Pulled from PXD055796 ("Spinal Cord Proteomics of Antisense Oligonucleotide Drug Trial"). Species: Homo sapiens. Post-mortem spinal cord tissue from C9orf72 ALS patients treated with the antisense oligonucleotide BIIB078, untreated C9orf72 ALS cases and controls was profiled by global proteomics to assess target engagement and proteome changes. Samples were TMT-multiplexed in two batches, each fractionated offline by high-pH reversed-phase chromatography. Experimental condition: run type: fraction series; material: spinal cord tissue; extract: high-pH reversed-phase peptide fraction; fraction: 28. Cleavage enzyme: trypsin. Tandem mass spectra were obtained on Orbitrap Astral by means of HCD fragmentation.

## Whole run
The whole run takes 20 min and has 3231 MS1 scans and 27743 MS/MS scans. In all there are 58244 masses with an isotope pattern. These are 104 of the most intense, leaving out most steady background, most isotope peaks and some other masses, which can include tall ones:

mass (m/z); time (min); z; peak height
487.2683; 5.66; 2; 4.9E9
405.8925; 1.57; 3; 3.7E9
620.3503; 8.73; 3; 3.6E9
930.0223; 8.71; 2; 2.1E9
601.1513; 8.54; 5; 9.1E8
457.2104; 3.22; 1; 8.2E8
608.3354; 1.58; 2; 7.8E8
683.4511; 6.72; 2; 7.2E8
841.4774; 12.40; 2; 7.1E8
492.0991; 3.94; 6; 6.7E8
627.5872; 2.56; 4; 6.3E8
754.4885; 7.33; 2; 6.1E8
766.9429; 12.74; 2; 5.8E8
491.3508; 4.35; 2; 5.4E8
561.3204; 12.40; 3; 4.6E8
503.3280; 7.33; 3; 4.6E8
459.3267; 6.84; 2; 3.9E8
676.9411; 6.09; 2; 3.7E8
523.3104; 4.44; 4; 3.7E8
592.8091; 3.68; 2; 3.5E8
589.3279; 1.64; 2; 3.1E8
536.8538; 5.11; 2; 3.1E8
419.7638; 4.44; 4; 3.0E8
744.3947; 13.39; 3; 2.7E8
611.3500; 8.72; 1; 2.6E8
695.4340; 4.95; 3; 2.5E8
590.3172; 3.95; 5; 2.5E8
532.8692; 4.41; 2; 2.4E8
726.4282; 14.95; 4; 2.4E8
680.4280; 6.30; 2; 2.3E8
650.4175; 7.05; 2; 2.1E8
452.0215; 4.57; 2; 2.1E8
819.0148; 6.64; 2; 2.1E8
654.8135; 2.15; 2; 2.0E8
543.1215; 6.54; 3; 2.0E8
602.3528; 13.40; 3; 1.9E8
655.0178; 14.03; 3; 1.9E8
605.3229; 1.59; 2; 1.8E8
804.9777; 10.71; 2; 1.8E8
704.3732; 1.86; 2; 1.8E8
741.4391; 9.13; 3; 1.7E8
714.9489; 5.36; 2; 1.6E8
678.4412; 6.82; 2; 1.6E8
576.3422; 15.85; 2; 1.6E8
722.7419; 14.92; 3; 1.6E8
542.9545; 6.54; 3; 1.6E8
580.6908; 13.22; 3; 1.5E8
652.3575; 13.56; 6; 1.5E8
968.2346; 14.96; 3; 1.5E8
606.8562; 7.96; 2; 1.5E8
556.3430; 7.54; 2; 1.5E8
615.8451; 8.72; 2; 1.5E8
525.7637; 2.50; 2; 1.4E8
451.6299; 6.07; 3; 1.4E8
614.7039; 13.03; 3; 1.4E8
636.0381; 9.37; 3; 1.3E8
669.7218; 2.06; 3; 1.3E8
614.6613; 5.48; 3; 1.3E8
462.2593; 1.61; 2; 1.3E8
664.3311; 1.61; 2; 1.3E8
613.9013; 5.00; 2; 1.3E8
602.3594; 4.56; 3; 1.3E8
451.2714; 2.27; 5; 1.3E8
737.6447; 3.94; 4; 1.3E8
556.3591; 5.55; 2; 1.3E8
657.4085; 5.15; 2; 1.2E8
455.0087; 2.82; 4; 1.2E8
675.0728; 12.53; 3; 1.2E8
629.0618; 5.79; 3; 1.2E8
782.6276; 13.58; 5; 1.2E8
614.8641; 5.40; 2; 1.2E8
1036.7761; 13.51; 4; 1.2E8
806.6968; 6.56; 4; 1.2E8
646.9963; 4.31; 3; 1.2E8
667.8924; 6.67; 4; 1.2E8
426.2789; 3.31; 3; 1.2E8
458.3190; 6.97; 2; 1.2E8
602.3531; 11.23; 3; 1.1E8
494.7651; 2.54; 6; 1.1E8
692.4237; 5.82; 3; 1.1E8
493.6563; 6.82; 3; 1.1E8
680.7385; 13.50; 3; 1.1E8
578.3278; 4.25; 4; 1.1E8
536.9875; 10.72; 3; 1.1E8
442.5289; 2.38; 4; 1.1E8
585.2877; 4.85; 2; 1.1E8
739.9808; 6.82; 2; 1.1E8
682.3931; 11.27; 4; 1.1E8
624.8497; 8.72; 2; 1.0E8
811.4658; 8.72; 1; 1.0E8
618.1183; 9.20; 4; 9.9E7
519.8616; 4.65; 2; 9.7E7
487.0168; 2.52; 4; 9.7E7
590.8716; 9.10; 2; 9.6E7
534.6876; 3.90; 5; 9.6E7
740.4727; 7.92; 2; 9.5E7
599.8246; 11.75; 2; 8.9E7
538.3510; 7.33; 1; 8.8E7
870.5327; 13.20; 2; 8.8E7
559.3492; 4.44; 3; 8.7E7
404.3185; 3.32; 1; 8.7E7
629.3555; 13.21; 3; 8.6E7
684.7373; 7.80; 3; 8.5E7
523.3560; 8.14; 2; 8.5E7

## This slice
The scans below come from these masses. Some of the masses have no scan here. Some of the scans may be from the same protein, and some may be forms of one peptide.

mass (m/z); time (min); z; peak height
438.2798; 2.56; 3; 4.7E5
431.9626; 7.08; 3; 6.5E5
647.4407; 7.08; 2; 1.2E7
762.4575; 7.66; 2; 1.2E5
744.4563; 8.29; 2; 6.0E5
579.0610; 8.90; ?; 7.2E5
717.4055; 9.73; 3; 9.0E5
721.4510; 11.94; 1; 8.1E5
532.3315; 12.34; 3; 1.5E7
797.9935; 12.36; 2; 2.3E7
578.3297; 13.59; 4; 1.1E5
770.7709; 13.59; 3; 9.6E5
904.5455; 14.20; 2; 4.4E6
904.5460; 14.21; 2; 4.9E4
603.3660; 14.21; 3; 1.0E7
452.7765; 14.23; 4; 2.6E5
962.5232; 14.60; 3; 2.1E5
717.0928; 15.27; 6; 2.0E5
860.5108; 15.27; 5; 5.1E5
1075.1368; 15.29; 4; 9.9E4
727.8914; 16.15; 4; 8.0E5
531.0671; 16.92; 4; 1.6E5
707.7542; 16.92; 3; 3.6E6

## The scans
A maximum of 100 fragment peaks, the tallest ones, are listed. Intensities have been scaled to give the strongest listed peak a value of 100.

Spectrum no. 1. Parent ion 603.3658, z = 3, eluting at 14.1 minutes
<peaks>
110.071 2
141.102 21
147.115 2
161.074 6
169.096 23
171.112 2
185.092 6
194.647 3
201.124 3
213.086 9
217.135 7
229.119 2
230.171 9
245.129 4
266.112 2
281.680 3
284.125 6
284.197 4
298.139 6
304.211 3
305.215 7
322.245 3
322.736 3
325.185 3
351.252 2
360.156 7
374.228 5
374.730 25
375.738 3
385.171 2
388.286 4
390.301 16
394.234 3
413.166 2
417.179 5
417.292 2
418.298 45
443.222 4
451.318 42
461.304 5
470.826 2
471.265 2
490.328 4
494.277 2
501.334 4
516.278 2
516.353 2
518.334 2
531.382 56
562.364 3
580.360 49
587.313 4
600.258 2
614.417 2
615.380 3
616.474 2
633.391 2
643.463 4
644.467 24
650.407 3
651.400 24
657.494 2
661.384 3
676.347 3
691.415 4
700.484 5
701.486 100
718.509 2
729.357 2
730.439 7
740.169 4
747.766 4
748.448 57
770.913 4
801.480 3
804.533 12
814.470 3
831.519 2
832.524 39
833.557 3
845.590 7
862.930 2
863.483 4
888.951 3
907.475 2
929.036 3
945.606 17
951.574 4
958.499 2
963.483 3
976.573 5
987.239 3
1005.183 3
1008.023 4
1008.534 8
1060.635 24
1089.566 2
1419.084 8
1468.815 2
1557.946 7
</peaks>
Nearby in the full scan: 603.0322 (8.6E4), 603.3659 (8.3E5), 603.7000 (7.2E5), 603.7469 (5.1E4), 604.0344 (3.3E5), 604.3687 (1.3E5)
Ion assignments: y1+ +K(tmtpro) (451.318), y2+ +E (580.360), y3+ +A (651.400), y4+ +P (748.448), y4++ (374.730), y5+ +D (863.483), y6+ +L (976.573), b1+ +(tmtpro)-I (418.298), b2+ +L (531.382), b3+ +L (644.467), b4+ +G (701.486), b5+ +M (832.524), b6+ +L (945.606), b7+ +D (1060.635), y2-H2O++ (281.680), y3-H2O+ (633.391), y4-H2O+ (730.439), a1+ (390.301), a3+ (616.474), a5+ (804.533), int(PA-CO) (141.102), int(PA) (169.096), int(LG) (171.112), int(DP-CO) (185.092), int(LD-CO) (201.124), int(DP) (213.086), int(ML-CO) (217.135), int(LD) (229.119), int(ML) (245.129), int(DPA) (284.125), int(LLG) (284.197), int(PAE) (298.139), int(MLD) (360.156), int(DPAE) (413.166), int(GMLD) (417.179), intact tag (305.215)
Peptide: (tmtpro)-ILLGMLDPAEK(tmtpro)
Assignment confidence: secure, 99%
From: Peroxiredoxin-6 (PRDX6, P30041)

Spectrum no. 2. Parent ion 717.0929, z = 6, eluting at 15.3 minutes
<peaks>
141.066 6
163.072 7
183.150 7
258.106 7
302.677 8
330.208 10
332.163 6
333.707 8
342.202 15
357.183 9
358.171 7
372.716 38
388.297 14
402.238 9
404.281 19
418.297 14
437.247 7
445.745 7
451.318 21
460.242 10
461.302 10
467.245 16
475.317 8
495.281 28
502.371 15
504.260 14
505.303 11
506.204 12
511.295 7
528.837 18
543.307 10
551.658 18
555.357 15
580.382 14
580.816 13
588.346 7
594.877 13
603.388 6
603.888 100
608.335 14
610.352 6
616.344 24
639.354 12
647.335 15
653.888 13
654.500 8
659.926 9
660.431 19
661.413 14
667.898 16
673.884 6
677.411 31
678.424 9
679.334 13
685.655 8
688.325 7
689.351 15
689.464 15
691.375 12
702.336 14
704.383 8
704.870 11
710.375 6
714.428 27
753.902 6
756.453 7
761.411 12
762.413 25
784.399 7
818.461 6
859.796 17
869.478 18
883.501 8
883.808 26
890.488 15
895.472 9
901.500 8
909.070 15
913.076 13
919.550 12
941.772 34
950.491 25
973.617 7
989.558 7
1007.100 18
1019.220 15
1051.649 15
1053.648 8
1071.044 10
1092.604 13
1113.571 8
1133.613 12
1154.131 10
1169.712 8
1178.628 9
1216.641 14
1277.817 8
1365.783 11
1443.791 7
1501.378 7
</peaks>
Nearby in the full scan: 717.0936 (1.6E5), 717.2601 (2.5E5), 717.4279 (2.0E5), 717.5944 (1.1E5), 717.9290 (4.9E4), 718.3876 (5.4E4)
Ion assignments: y1+ +K(tmtpro) (451.318), y3+ +PE (677.411), y4++ +K(tmtpro) (555.357), y5++ +P (603.888), y6++ +L (660.431), b1+ +(tmtpro)-V (404.281), b2+ +A (475.317), b6+ (890.488), b7+ +V (989.558), y3-H2O++ (330.208), y5-H2O++ (594.877)
Peptide: (tmtpro)-VAEGTQVLELPFK(tmtpro)GDDITMVLILPK(tmtpro)PEK(tmtpro)
Assignment confidence: probable, 90%
From: Antithrombin-III (SERPINC1, P01008)

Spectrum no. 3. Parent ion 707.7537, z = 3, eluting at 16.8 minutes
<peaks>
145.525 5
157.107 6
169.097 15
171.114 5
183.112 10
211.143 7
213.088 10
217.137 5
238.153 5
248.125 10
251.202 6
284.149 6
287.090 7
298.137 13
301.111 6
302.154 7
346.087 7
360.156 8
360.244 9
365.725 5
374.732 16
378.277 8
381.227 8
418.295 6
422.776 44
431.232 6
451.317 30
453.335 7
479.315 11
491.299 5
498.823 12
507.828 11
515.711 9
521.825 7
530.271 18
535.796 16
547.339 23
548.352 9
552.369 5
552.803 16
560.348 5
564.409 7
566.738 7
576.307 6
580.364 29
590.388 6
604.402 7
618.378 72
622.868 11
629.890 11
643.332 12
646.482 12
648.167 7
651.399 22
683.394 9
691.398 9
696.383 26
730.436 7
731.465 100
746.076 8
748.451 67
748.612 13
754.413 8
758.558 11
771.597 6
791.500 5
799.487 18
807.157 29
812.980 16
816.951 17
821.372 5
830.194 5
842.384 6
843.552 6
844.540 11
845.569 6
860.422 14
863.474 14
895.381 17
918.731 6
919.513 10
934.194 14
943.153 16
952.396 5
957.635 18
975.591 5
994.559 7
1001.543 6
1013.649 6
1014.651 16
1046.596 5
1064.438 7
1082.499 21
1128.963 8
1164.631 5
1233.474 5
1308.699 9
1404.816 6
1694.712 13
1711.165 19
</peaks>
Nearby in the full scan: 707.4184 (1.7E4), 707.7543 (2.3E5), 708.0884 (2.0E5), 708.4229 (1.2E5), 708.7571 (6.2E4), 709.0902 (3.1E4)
Compared with scan 1, the neutral mass is about 313.16 Da heavier. The peaks in common include that scan's y1+, y2+, y3+, y4+, y4++ and y5+. Moved by the same mass: scan 1's b1+ to 731.465 (b4+ here), b2+ to 844.540 (b5+ here), b3+ to 957.635 (b6+ here), b4+ to 1014.651 (b7+ here).
Ion assignments: y1+ +K(tmtpro) (451.317), y2+ +E (580.364), y3+ +A (651.399), y4+ +P (748.451), y4++ (374.732), y5+ +D (863.474), y8+ +GML (1164.631), b2+ +(tmtpro)-EL (547.339), b3+ +A (618.378), b4+ +I (731.465), b5+ +L (844.540), b6+ +L (957.635), b7+ +G (1014.651), y4-H2O+ (730.436), y4-H2O++ (365.725), a3+ (590.388), int(PAE) (298.137), int(LGM) (302.154), int(MLD) (360.156)
Peptide: (tmtpro)-ELAILLGMLDPAEK(tmtpro)
Assignment confidence: secure, 99%
From: Peroxiredoxin-6 (PRDX6, P30041)

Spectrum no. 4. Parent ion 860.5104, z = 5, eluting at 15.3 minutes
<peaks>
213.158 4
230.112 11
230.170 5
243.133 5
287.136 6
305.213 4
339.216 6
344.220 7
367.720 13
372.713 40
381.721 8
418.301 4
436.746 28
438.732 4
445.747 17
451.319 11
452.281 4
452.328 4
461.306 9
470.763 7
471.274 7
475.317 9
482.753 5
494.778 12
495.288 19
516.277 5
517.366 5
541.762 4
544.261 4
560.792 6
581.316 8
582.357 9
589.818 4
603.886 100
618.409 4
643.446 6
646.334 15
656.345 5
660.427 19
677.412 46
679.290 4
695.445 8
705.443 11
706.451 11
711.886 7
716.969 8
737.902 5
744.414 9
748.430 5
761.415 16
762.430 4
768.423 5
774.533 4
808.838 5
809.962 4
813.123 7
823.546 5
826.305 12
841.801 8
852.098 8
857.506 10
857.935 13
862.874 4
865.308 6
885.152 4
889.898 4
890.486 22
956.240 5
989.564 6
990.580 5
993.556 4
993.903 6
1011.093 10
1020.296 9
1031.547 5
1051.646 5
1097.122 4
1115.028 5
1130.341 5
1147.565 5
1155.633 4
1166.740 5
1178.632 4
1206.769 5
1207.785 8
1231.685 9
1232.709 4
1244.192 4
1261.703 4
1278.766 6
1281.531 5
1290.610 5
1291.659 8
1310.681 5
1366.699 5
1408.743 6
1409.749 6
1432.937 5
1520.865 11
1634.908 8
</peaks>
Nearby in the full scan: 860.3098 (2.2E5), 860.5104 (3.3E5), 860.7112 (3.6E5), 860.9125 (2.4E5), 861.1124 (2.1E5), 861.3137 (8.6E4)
Ion assignments: y1+ +K(tmtpro) (451.319), y3+ +PE (677.412), y3++ (339.216), y5+ +PK(tmtpro) (1206.769), y5++ (603.886), y6++ +L (660.427), y7+ +I (1432.937), y7++ (716.969), b2+ +(tmtpro)-VA (475.317), b5+ +EGT (762.430), b6+ +Q (890.486), b7+ +V (989.564), b9+ +LE (1231.685), b13++ (1011.093), b15++ +GD (1097.122), b18++ +DIT (1261.703), b5-H2O+ (744.414), int(GTQ) (287.136), int(LPK(tmtpro)) (643.446), intact tag (305.213)
Peptide: (tmtpro)-VAEGTQVLELPFK(tmtpro)GDDITMVLILPK(tmtpro)PEK(tmtpro) selected as M+1
Assignment confidence: probable, 90%
From: Antithrombin-III (SERPINC1, P01008)

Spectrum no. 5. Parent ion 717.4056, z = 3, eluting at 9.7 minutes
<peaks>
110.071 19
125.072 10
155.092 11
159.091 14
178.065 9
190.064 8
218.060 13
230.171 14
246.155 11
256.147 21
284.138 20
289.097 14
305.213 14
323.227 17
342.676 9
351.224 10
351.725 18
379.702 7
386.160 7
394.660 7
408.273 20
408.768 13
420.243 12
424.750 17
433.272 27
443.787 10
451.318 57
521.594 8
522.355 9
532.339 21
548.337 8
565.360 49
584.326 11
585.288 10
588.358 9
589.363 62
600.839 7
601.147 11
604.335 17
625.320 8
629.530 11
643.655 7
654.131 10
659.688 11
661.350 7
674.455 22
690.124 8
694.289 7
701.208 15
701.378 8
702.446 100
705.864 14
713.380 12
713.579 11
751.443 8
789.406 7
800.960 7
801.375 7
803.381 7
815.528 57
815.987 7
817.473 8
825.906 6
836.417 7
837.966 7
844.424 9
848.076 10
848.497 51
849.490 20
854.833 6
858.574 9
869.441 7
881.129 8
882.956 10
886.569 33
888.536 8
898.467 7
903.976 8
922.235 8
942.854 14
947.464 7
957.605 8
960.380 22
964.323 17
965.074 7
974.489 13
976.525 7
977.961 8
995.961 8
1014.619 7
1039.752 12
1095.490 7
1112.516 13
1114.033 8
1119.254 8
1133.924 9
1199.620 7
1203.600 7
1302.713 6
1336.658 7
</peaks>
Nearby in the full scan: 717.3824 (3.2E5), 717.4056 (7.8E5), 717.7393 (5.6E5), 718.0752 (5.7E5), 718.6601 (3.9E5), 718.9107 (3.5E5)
Ion assignments: y1+ +K(tmtpro) (451.318), y2+ +N (565.360), y3+ +W (751.443), y4+ +P (848.497), y4++ (424.750), b1+ +(tmtpro)-Q (433.272), b2+ +V (532.339), b3+ +G (589.363), b4+ +L (702.446), b5+ +L (815.528), b6+ +A (886.569), b7+ +A (957.605), b8+ +G (1014.619), b10+ +C(cam)Q (1302.713), y2-NH3+ (548.337), a4+ (674.455), a6+ (858.574), int(AGC(cam)) (289.097), imm. W (159.091), intact tag (305.213)
Peptide: (tmtpro)-QVGLLAAGC(cam)QPWNK(tmtpro)
Assignment confidence: secure, 99%
From: WD repeat-containing protein 17 (WDR17, Q8IZU2)

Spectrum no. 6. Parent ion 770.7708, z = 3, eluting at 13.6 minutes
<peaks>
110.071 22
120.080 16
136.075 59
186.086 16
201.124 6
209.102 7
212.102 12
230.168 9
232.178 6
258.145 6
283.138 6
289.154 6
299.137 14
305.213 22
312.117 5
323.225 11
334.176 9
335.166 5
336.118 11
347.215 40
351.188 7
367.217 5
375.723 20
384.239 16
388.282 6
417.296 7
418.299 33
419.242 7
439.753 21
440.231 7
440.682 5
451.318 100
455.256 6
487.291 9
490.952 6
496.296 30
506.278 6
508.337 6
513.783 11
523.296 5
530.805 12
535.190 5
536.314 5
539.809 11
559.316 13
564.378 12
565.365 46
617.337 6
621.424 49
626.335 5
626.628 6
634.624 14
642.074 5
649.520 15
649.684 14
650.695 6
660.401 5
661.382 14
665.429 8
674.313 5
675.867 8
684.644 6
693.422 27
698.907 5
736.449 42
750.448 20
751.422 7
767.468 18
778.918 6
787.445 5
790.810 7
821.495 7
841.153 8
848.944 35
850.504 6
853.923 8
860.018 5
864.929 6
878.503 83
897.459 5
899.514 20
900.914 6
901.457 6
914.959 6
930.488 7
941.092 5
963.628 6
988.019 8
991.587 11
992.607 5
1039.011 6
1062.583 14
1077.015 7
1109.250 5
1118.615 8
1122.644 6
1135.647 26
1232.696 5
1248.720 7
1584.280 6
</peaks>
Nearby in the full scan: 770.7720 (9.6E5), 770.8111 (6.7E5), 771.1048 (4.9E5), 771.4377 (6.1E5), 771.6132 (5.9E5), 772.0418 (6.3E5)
Ion assignments: y1+ +K(tmtpro) (451.318), y3+ +GL (621.424), y4+ +D (736.449), y5+ +Y (899.514), y6+ +Y (1062.583), y8+ +GL (1232.696), b1+ +(tmtpro)-L (418.299), b2+ +F (565.365), b3+ +Q (693.422), b4+ +G (750.448), b5+ +Q (878.503), b6+ +L (991.587), b8+ +SG (1135.647), b9+ +L (1248.720), b8-NH3+ (1118.615), a3+ (665.429), a5+ (850.504), int(QG) (186.086), int(LS) (201.124), int(LSG) (258.145), int(GLY) (334.176), int(YDG) (336.118), imm. F (120.080), imm. Y (136.075), intact tag (305.213)
Peptide: (tmtpro)-LFQGQLSGLYYDGLK(tmtpro)
Assignment confidence: secure, 99%
From: Neurexin-3 (NRXN3, Q9Y4C0)

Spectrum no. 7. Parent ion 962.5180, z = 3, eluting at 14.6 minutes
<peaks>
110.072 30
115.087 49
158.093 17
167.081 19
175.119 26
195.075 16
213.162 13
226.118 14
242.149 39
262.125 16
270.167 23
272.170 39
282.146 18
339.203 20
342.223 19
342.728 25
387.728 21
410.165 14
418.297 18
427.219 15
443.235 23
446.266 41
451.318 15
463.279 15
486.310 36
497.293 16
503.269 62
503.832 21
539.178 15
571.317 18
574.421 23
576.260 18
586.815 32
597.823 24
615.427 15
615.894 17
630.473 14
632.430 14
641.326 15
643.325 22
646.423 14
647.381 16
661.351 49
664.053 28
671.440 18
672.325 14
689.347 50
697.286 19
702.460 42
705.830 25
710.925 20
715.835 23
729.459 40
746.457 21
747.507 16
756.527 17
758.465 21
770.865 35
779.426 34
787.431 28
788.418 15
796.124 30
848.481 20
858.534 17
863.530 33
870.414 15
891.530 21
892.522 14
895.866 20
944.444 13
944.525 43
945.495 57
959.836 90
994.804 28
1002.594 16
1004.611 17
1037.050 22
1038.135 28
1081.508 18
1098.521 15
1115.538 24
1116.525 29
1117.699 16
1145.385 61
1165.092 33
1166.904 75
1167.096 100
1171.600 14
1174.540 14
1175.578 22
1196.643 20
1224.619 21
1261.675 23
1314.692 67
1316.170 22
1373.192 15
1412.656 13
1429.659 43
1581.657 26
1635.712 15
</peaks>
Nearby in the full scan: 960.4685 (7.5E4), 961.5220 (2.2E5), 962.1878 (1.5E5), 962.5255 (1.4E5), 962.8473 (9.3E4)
Ion assignments: y1+ +R (175.119), y2+ +P (272.170), y13++ (770.865), b1+ +(tmtpro)-I (418.297), b3+ +LT (632.430), b5+ +C(cam)V (891.530), b6+ +L (1004.611), b7+ +L (1117.699), y1-NH3+ (158.093), y12-NH3++ (705.830), y18-H2O++ (1037.050), y21-NH3++ (1224.619), a5+ (863.530)
Peptide: (tmtpro)-ILTC(cam)VLLPQLPSEPTC(cam)QENLPR selected as M+3
Assignment confidence: outside chance, 20%
Could also be: (tmtpro)-ILTC(cam)VLLPQLPSEPTC(cam)QEN(deam)LPR selected as M+2 (outside chance, 15%); (tmtpro)-ILTC(cam)VLLPQLPSEPTC(cam)Q(deam)ENLPR selected as M+2 (outside chance, 5%); (tmtpro)-ILTC(cam)VLLPQ(deam)LPSEPTC(cam)QENLPR selected as M+2 (outside chance, 5%); another sequence or form (uncertain, 55%)
From: Leucine-rich repeat-containing protein 1 (LRRC1, Q9BTT6), if the peptide is right

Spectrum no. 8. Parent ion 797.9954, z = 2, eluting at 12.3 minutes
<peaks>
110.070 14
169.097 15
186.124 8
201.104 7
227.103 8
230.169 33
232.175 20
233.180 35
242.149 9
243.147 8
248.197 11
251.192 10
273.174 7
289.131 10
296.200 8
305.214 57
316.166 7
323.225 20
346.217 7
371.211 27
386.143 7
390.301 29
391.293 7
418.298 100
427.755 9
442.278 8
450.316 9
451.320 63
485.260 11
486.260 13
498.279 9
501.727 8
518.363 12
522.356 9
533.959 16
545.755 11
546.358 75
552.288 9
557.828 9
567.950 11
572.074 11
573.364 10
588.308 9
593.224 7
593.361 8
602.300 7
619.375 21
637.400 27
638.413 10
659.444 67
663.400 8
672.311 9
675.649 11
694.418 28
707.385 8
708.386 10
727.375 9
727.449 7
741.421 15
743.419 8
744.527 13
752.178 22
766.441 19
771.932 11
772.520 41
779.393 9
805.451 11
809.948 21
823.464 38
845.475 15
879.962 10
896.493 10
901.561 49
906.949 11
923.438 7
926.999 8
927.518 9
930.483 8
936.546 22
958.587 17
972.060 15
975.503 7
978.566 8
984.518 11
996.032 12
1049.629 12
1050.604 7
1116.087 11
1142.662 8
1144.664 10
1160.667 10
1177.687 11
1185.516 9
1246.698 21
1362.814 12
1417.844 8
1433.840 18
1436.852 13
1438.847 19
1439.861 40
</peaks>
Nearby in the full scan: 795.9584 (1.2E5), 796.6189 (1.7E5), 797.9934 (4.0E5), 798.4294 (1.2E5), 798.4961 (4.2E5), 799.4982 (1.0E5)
Ion assignments: y1+ +K(tmtpro) (451.320), y2+ +W (637.400), y3+ +G (694.418), y4+ +E (823.464), y5+ +L (936.546), y6+ +I (1049.629), y7+ +Q (1177.687), b1+ +(tmtpro)-I (418.298), b2+ +Q (546.358), b3+ +I (659.444), b4+ +L (772.520), b5+ +E (901.561), b6+ +G (958.587), b7+ +W (1144.664), y4-H2O+ (805.451), y7-NH3+ (1160.667), a1+ (390.301), a2+ (518.363), a4+ (744.527), intact tag (305.214)
Peptide: (tmtpro)-IQILEGWK(tmtpro)
Assignment confidence: secure, 99%
From: NAD(P)H dehydrogenase [quinone] 1 (NQO1, P15559)

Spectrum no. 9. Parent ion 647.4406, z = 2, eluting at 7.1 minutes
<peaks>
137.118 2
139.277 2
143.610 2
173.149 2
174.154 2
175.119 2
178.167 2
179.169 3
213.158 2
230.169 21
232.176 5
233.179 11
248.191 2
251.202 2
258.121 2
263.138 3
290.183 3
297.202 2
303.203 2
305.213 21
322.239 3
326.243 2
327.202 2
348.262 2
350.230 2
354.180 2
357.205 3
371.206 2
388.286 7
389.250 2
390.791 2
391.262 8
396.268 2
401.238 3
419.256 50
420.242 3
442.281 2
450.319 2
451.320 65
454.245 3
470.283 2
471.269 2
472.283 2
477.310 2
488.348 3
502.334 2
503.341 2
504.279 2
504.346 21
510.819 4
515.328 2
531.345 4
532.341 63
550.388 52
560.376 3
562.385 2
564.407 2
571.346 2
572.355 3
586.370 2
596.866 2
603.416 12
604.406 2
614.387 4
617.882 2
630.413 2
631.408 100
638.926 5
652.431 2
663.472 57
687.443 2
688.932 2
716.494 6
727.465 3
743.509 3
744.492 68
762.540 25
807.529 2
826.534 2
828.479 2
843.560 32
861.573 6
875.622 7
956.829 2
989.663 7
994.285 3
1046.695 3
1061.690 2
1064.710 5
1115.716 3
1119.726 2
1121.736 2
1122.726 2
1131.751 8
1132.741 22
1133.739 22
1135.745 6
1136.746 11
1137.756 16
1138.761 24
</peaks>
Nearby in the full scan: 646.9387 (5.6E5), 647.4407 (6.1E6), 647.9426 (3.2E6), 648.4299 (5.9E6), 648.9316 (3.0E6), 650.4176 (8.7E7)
Ion assignments: y1+ +K(tmtpro) (451.320), y2+ +L (564.407), y3+ +V (663.472), y4+ +V (762.540), y5+ +L (875.622), b2+ +(tmtpro)-GG (419.256), b3+ +L (532.341), b4+ +V (631.408), b6+ +VL (843.560), a2+ (391.262), a3+ (504.346), a4+ (603.416), p-NH3++ (638.926), int(LV) (213.158), intact tag (305.213)
Peptide: (tmtpro)-GGLVVLK(tmtpro)
Assignment confidence: probable, 85%
Could also be: another sequence or form (outside chance, 15%)
From: Polypeptide N-acetylgalactosaminyltransferase 11 (GALNT11, Q8NCW6)

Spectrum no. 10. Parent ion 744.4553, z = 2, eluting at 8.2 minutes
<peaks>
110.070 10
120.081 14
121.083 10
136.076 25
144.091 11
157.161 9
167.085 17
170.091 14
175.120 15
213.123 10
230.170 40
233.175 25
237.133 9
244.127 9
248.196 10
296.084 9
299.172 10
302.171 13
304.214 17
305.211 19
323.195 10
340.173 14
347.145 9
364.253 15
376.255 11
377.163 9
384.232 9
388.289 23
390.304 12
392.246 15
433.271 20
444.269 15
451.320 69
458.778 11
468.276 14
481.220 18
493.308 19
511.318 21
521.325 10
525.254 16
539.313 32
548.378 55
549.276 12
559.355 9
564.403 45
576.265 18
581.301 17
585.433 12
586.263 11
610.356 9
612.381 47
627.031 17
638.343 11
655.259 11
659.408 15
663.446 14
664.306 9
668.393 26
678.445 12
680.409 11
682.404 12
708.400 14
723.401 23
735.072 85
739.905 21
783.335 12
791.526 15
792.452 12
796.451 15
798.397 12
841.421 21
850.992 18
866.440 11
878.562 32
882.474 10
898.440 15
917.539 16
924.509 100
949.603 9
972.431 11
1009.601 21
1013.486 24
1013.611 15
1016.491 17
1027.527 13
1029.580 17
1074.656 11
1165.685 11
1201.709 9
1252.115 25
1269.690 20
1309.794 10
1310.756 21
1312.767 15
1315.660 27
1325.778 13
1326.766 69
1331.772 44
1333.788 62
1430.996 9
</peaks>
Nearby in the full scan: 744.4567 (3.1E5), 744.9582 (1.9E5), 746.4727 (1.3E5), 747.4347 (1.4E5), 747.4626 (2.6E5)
Ion assignments: y1+ +K(tmtpro) (451.320), y2+ +I (564.403), y3+ +N (678.445), y4+ +L (791.526), y5+ +S (878.562), y6+ +A (949.603), b1+ +(tmtpro)-S (392.246), b2+ +F (539.313), b3+ +A (610.356), b6+ +SLN (924.509), b5-H2O+ (792.452), a1+ (364.253), a2+ (511.318), imm. F (120.081), intact tag (305.211)
Peptide: (tmtpro)-SFASLNIK(tmtpro)
Assignment confidence: secure, 99%
From: Peripherin (PRPH, P41219)

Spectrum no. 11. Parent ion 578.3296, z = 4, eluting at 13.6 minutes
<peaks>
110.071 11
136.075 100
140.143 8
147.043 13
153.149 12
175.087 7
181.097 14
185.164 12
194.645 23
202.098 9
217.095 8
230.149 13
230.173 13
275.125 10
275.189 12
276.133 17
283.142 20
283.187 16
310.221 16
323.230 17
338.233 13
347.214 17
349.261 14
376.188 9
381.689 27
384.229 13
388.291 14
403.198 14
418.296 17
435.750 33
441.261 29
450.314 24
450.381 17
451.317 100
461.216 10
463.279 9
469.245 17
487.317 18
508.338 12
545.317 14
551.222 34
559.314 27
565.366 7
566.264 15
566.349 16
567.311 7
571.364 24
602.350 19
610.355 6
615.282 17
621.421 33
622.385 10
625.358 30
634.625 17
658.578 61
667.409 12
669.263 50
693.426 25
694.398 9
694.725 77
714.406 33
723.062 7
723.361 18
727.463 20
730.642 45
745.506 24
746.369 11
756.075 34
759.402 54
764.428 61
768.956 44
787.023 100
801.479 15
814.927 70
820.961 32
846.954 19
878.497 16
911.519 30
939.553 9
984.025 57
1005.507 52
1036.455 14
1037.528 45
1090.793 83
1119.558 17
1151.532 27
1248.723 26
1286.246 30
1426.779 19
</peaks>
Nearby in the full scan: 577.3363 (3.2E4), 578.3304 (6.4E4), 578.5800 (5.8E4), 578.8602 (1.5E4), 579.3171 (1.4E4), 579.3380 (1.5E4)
The same neutral mass as scan 6, at another charge and at about the same time. Shared peaks include scan 6's b1+, b2+, b3+, b5+, b9+, y1+ and y3+.
Ion assignments: y1+ +K(tmtpro) (451.317), y3+ +GL (621.421), b1+ +(tmtpro)-L (418.296), b2+ +F (565.366), b3+ +Q (693.426), b5+ +GQ (878.497), b9+ (1248.723), y5-H2O++ (441.261), imm. Y (136.075)
Peptide: (tmtpro)-LFQGQLSGLYYDGLK(tmtpro)
Assignment confidence: secure, 99%
From: Neurexin-3 (NRXN3, Q9Y4C0)

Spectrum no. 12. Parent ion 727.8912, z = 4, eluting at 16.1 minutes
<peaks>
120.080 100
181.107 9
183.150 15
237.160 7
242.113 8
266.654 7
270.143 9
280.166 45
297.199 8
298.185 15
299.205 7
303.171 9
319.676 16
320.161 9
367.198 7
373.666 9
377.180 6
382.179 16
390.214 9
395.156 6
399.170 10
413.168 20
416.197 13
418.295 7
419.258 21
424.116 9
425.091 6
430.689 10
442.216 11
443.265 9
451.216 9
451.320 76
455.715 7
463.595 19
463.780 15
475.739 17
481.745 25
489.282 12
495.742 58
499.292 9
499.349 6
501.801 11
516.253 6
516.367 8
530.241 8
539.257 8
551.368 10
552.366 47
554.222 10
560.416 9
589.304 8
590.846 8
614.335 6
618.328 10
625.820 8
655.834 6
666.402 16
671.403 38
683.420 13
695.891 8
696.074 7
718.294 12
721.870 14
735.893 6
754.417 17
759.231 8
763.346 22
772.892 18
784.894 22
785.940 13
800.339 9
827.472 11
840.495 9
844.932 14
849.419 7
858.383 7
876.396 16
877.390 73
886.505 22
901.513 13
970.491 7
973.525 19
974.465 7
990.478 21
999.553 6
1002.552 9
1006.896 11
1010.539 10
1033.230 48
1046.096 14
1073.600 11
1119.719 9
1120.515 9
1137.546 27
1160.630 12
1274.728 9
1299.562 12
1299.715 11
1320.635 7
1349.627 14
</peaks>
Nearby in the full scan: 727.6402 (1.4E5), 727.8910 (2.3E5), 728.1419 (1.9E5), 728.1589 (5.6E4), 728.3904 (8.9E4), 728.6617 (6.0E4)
Ion assignments: y1+ +K(tmtpro) (451.320), y2+ +T (552.366), y5+ +FAM (901.513), y7+ +TA (1073.600), y8+ +S (1160.630), y12++ (785.940), b1+ +(tmtpro)-N (419.258), b4+ +DND (763.346), b5+ +N (877.390), b6+ +I (990.478), b7+ +F (1137.546), b7-NH3+ (1120.515), b9-NH3+ (1320.635), int(TAF) (320.161), imm. F (120.080)
Peptide: (tmtpro)-NDNDNIFLSPLSISTAFAMTK(tmtpro) selected as M+1
Assignment confidence: secure, 99%
From: Antithrombin-III (SERPINC1, P01008)

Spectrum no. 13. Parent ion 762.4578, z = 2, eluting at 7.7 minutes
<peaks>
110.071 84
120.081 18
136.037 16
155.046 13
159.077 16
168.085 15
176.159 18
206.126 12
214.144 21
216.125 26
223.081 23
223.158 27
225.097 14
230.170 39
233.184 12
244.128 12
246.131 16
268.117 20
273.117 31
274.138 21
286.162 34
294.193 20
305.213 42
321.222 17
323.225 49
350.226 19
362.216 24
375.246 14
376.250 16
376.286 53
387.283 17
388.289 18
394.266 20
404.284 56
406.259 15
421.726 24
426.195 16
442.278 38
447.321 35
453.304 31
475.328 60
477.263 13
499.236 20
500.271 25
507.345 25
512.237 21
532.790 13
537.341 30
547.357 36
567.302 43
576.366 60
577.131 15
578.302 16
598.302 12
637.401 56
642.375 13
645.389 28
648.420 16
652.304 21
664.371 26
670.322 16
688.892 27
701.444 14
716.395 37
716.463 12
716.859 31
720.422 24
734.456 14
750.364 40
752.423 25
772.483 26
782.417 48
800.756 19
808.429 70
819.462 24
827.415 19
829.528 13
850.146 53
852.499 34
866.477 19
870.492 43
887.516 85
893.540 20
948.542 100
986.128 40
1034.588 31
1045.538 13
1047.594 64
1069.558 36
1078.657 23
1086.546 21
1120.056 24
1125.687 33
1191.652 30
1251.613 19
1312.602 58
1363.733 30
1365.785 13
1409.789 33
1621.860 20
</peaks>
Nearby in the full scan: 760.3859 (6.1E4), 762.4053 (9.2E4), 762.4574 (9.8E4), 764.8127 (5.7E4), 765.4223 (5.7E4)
Ion assignments: y2+ +WK(tmtpro) (637.401), y3+ +D (752.423), y5+ +PV (948.542), b1+ +(tmtpro)-V (404.284), b2+ +A (475.328), b3+ +T (576.366), b5+ +PV (772.483), b6+ +D (887.516), a1+ (376.286), a2+ (447.321), intact tag (305.213)
Peptide: (tmtpro)-VATPVDWK(tmtpro)
Assignment confidence: probable, 95%
From: Peroxiredoxin-6 (PRDX6, P30041)

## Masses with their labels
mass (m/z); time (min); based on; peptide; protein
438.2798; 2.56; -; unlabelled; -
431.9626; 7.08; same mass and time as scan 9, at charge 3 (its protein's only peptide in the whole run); (tmtpro)-GGLVVLK(tmtpro); GALNT11 (rests on one peptide)
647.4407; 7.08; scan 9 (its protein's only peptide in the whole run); (tmtpro)-GGLVVLK(tmtpro); GALNT11 (rests on one peptide)
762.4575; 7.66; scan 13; (tmtpro)-VATPVDWK(tmtpro); PRDX6
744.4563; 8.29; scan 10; (tmtpro)-SFASLNIK(tmtpro); PRPH
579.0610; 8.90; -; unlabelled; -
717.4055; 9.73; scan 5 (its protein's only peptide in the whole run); (tmtpro)-QVGLLAAGC(cam)QPWNK(tmtpro); WDR17 (rests on one peptide)
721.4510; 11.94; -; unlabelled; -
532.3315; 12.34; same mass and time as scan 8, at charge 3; (tmtpro)-IQILEGWK(tmtpro); NQO1
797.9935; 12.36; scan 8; (tmtpro)-IQILEGWK(tmtpro); NQO1
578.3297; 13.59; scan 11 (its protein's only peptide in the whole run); (tmtpro)-LFQGQLSGLYYDGLK(tmtpro); NRXN3 (rests on one peptide)
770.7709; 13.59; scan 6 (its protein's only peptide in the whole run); (tmtpro)-LFQGQLSGLYYDGLK(tmtpro); NRXN3 (rests on one peptide)
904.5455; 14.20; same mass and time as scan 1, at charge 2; (tmtpro)-ILLGMLDPAEK(tmtpro); PRDX6
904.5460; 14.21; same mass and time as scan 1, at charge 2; (tmtpro)-ILLGMLDPAEK(tmtpro); PRDX6
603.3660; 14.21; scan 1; (tmtpro)-ILLGMLDPAEK(tmtpro); PRDX6
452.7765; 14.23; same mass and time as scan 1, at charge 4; (tmtpro)-ILLGMLDPAEK(tmtpro); PRDX6
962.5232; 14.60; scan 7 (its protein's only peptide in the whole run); (tmtpro)-ILTC(cam)VLLPQLPSEPTC(cam)QENLPR selected as M+3 (only a guess); LRRC1, if the peptide is right (rests on one peptide)
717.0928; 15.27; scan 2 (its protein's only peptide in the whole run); (tmtpro)-VAEGTQVLELPFK(tmtpro)GDDITMVLILPK(tmtpro)PEK(tmtpro); SERPINC1 (rests on one peptide)
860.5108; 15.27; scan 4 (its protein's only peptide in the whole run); (tmtpro)-VAEGTQVLELPFK(tmtpro)GDDITMVLILPK(tmtpro)PEK(tmtpro) selected as M+1; SERPINC1 (rests on one peptide)
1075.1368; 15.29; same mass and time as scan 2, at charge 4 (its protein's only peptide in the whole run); (tmtpro)-VAEGTQVLELPFK(tmtpro)GDDITMVLILPK(tmtpro)PEK(tmtpro); SERPINC1 (rests on one peptide)
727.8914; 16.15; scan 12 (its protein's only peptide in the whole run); (tmtpro)-NDNDNIFLSPLSISTAFAMTK(tmtpro) selected as M+1; SERPINC1 (rests on one peptide)
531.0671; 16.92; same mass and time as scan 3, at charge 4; (tmtpro)-ELAILLGMLDPAEK(tmtpro); PRDX6
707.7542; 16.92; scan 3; (tmtpro)-ELAILLGMLDPAEK(tmtpro); PRDX6

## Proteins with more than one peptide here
- Scans 1, 3 and 13: 3 peptides of Peroxiredoxin-6 (PRDX6, P30041). These scans cover residues 109-122 and 175-182 of its 224 residues.
- Scans 2, 4 and 12: 2 peptides of Antithrombin-III (SERPINC1, P01008). These scans cover residues 103-123 and 295-322 of its 464 residues.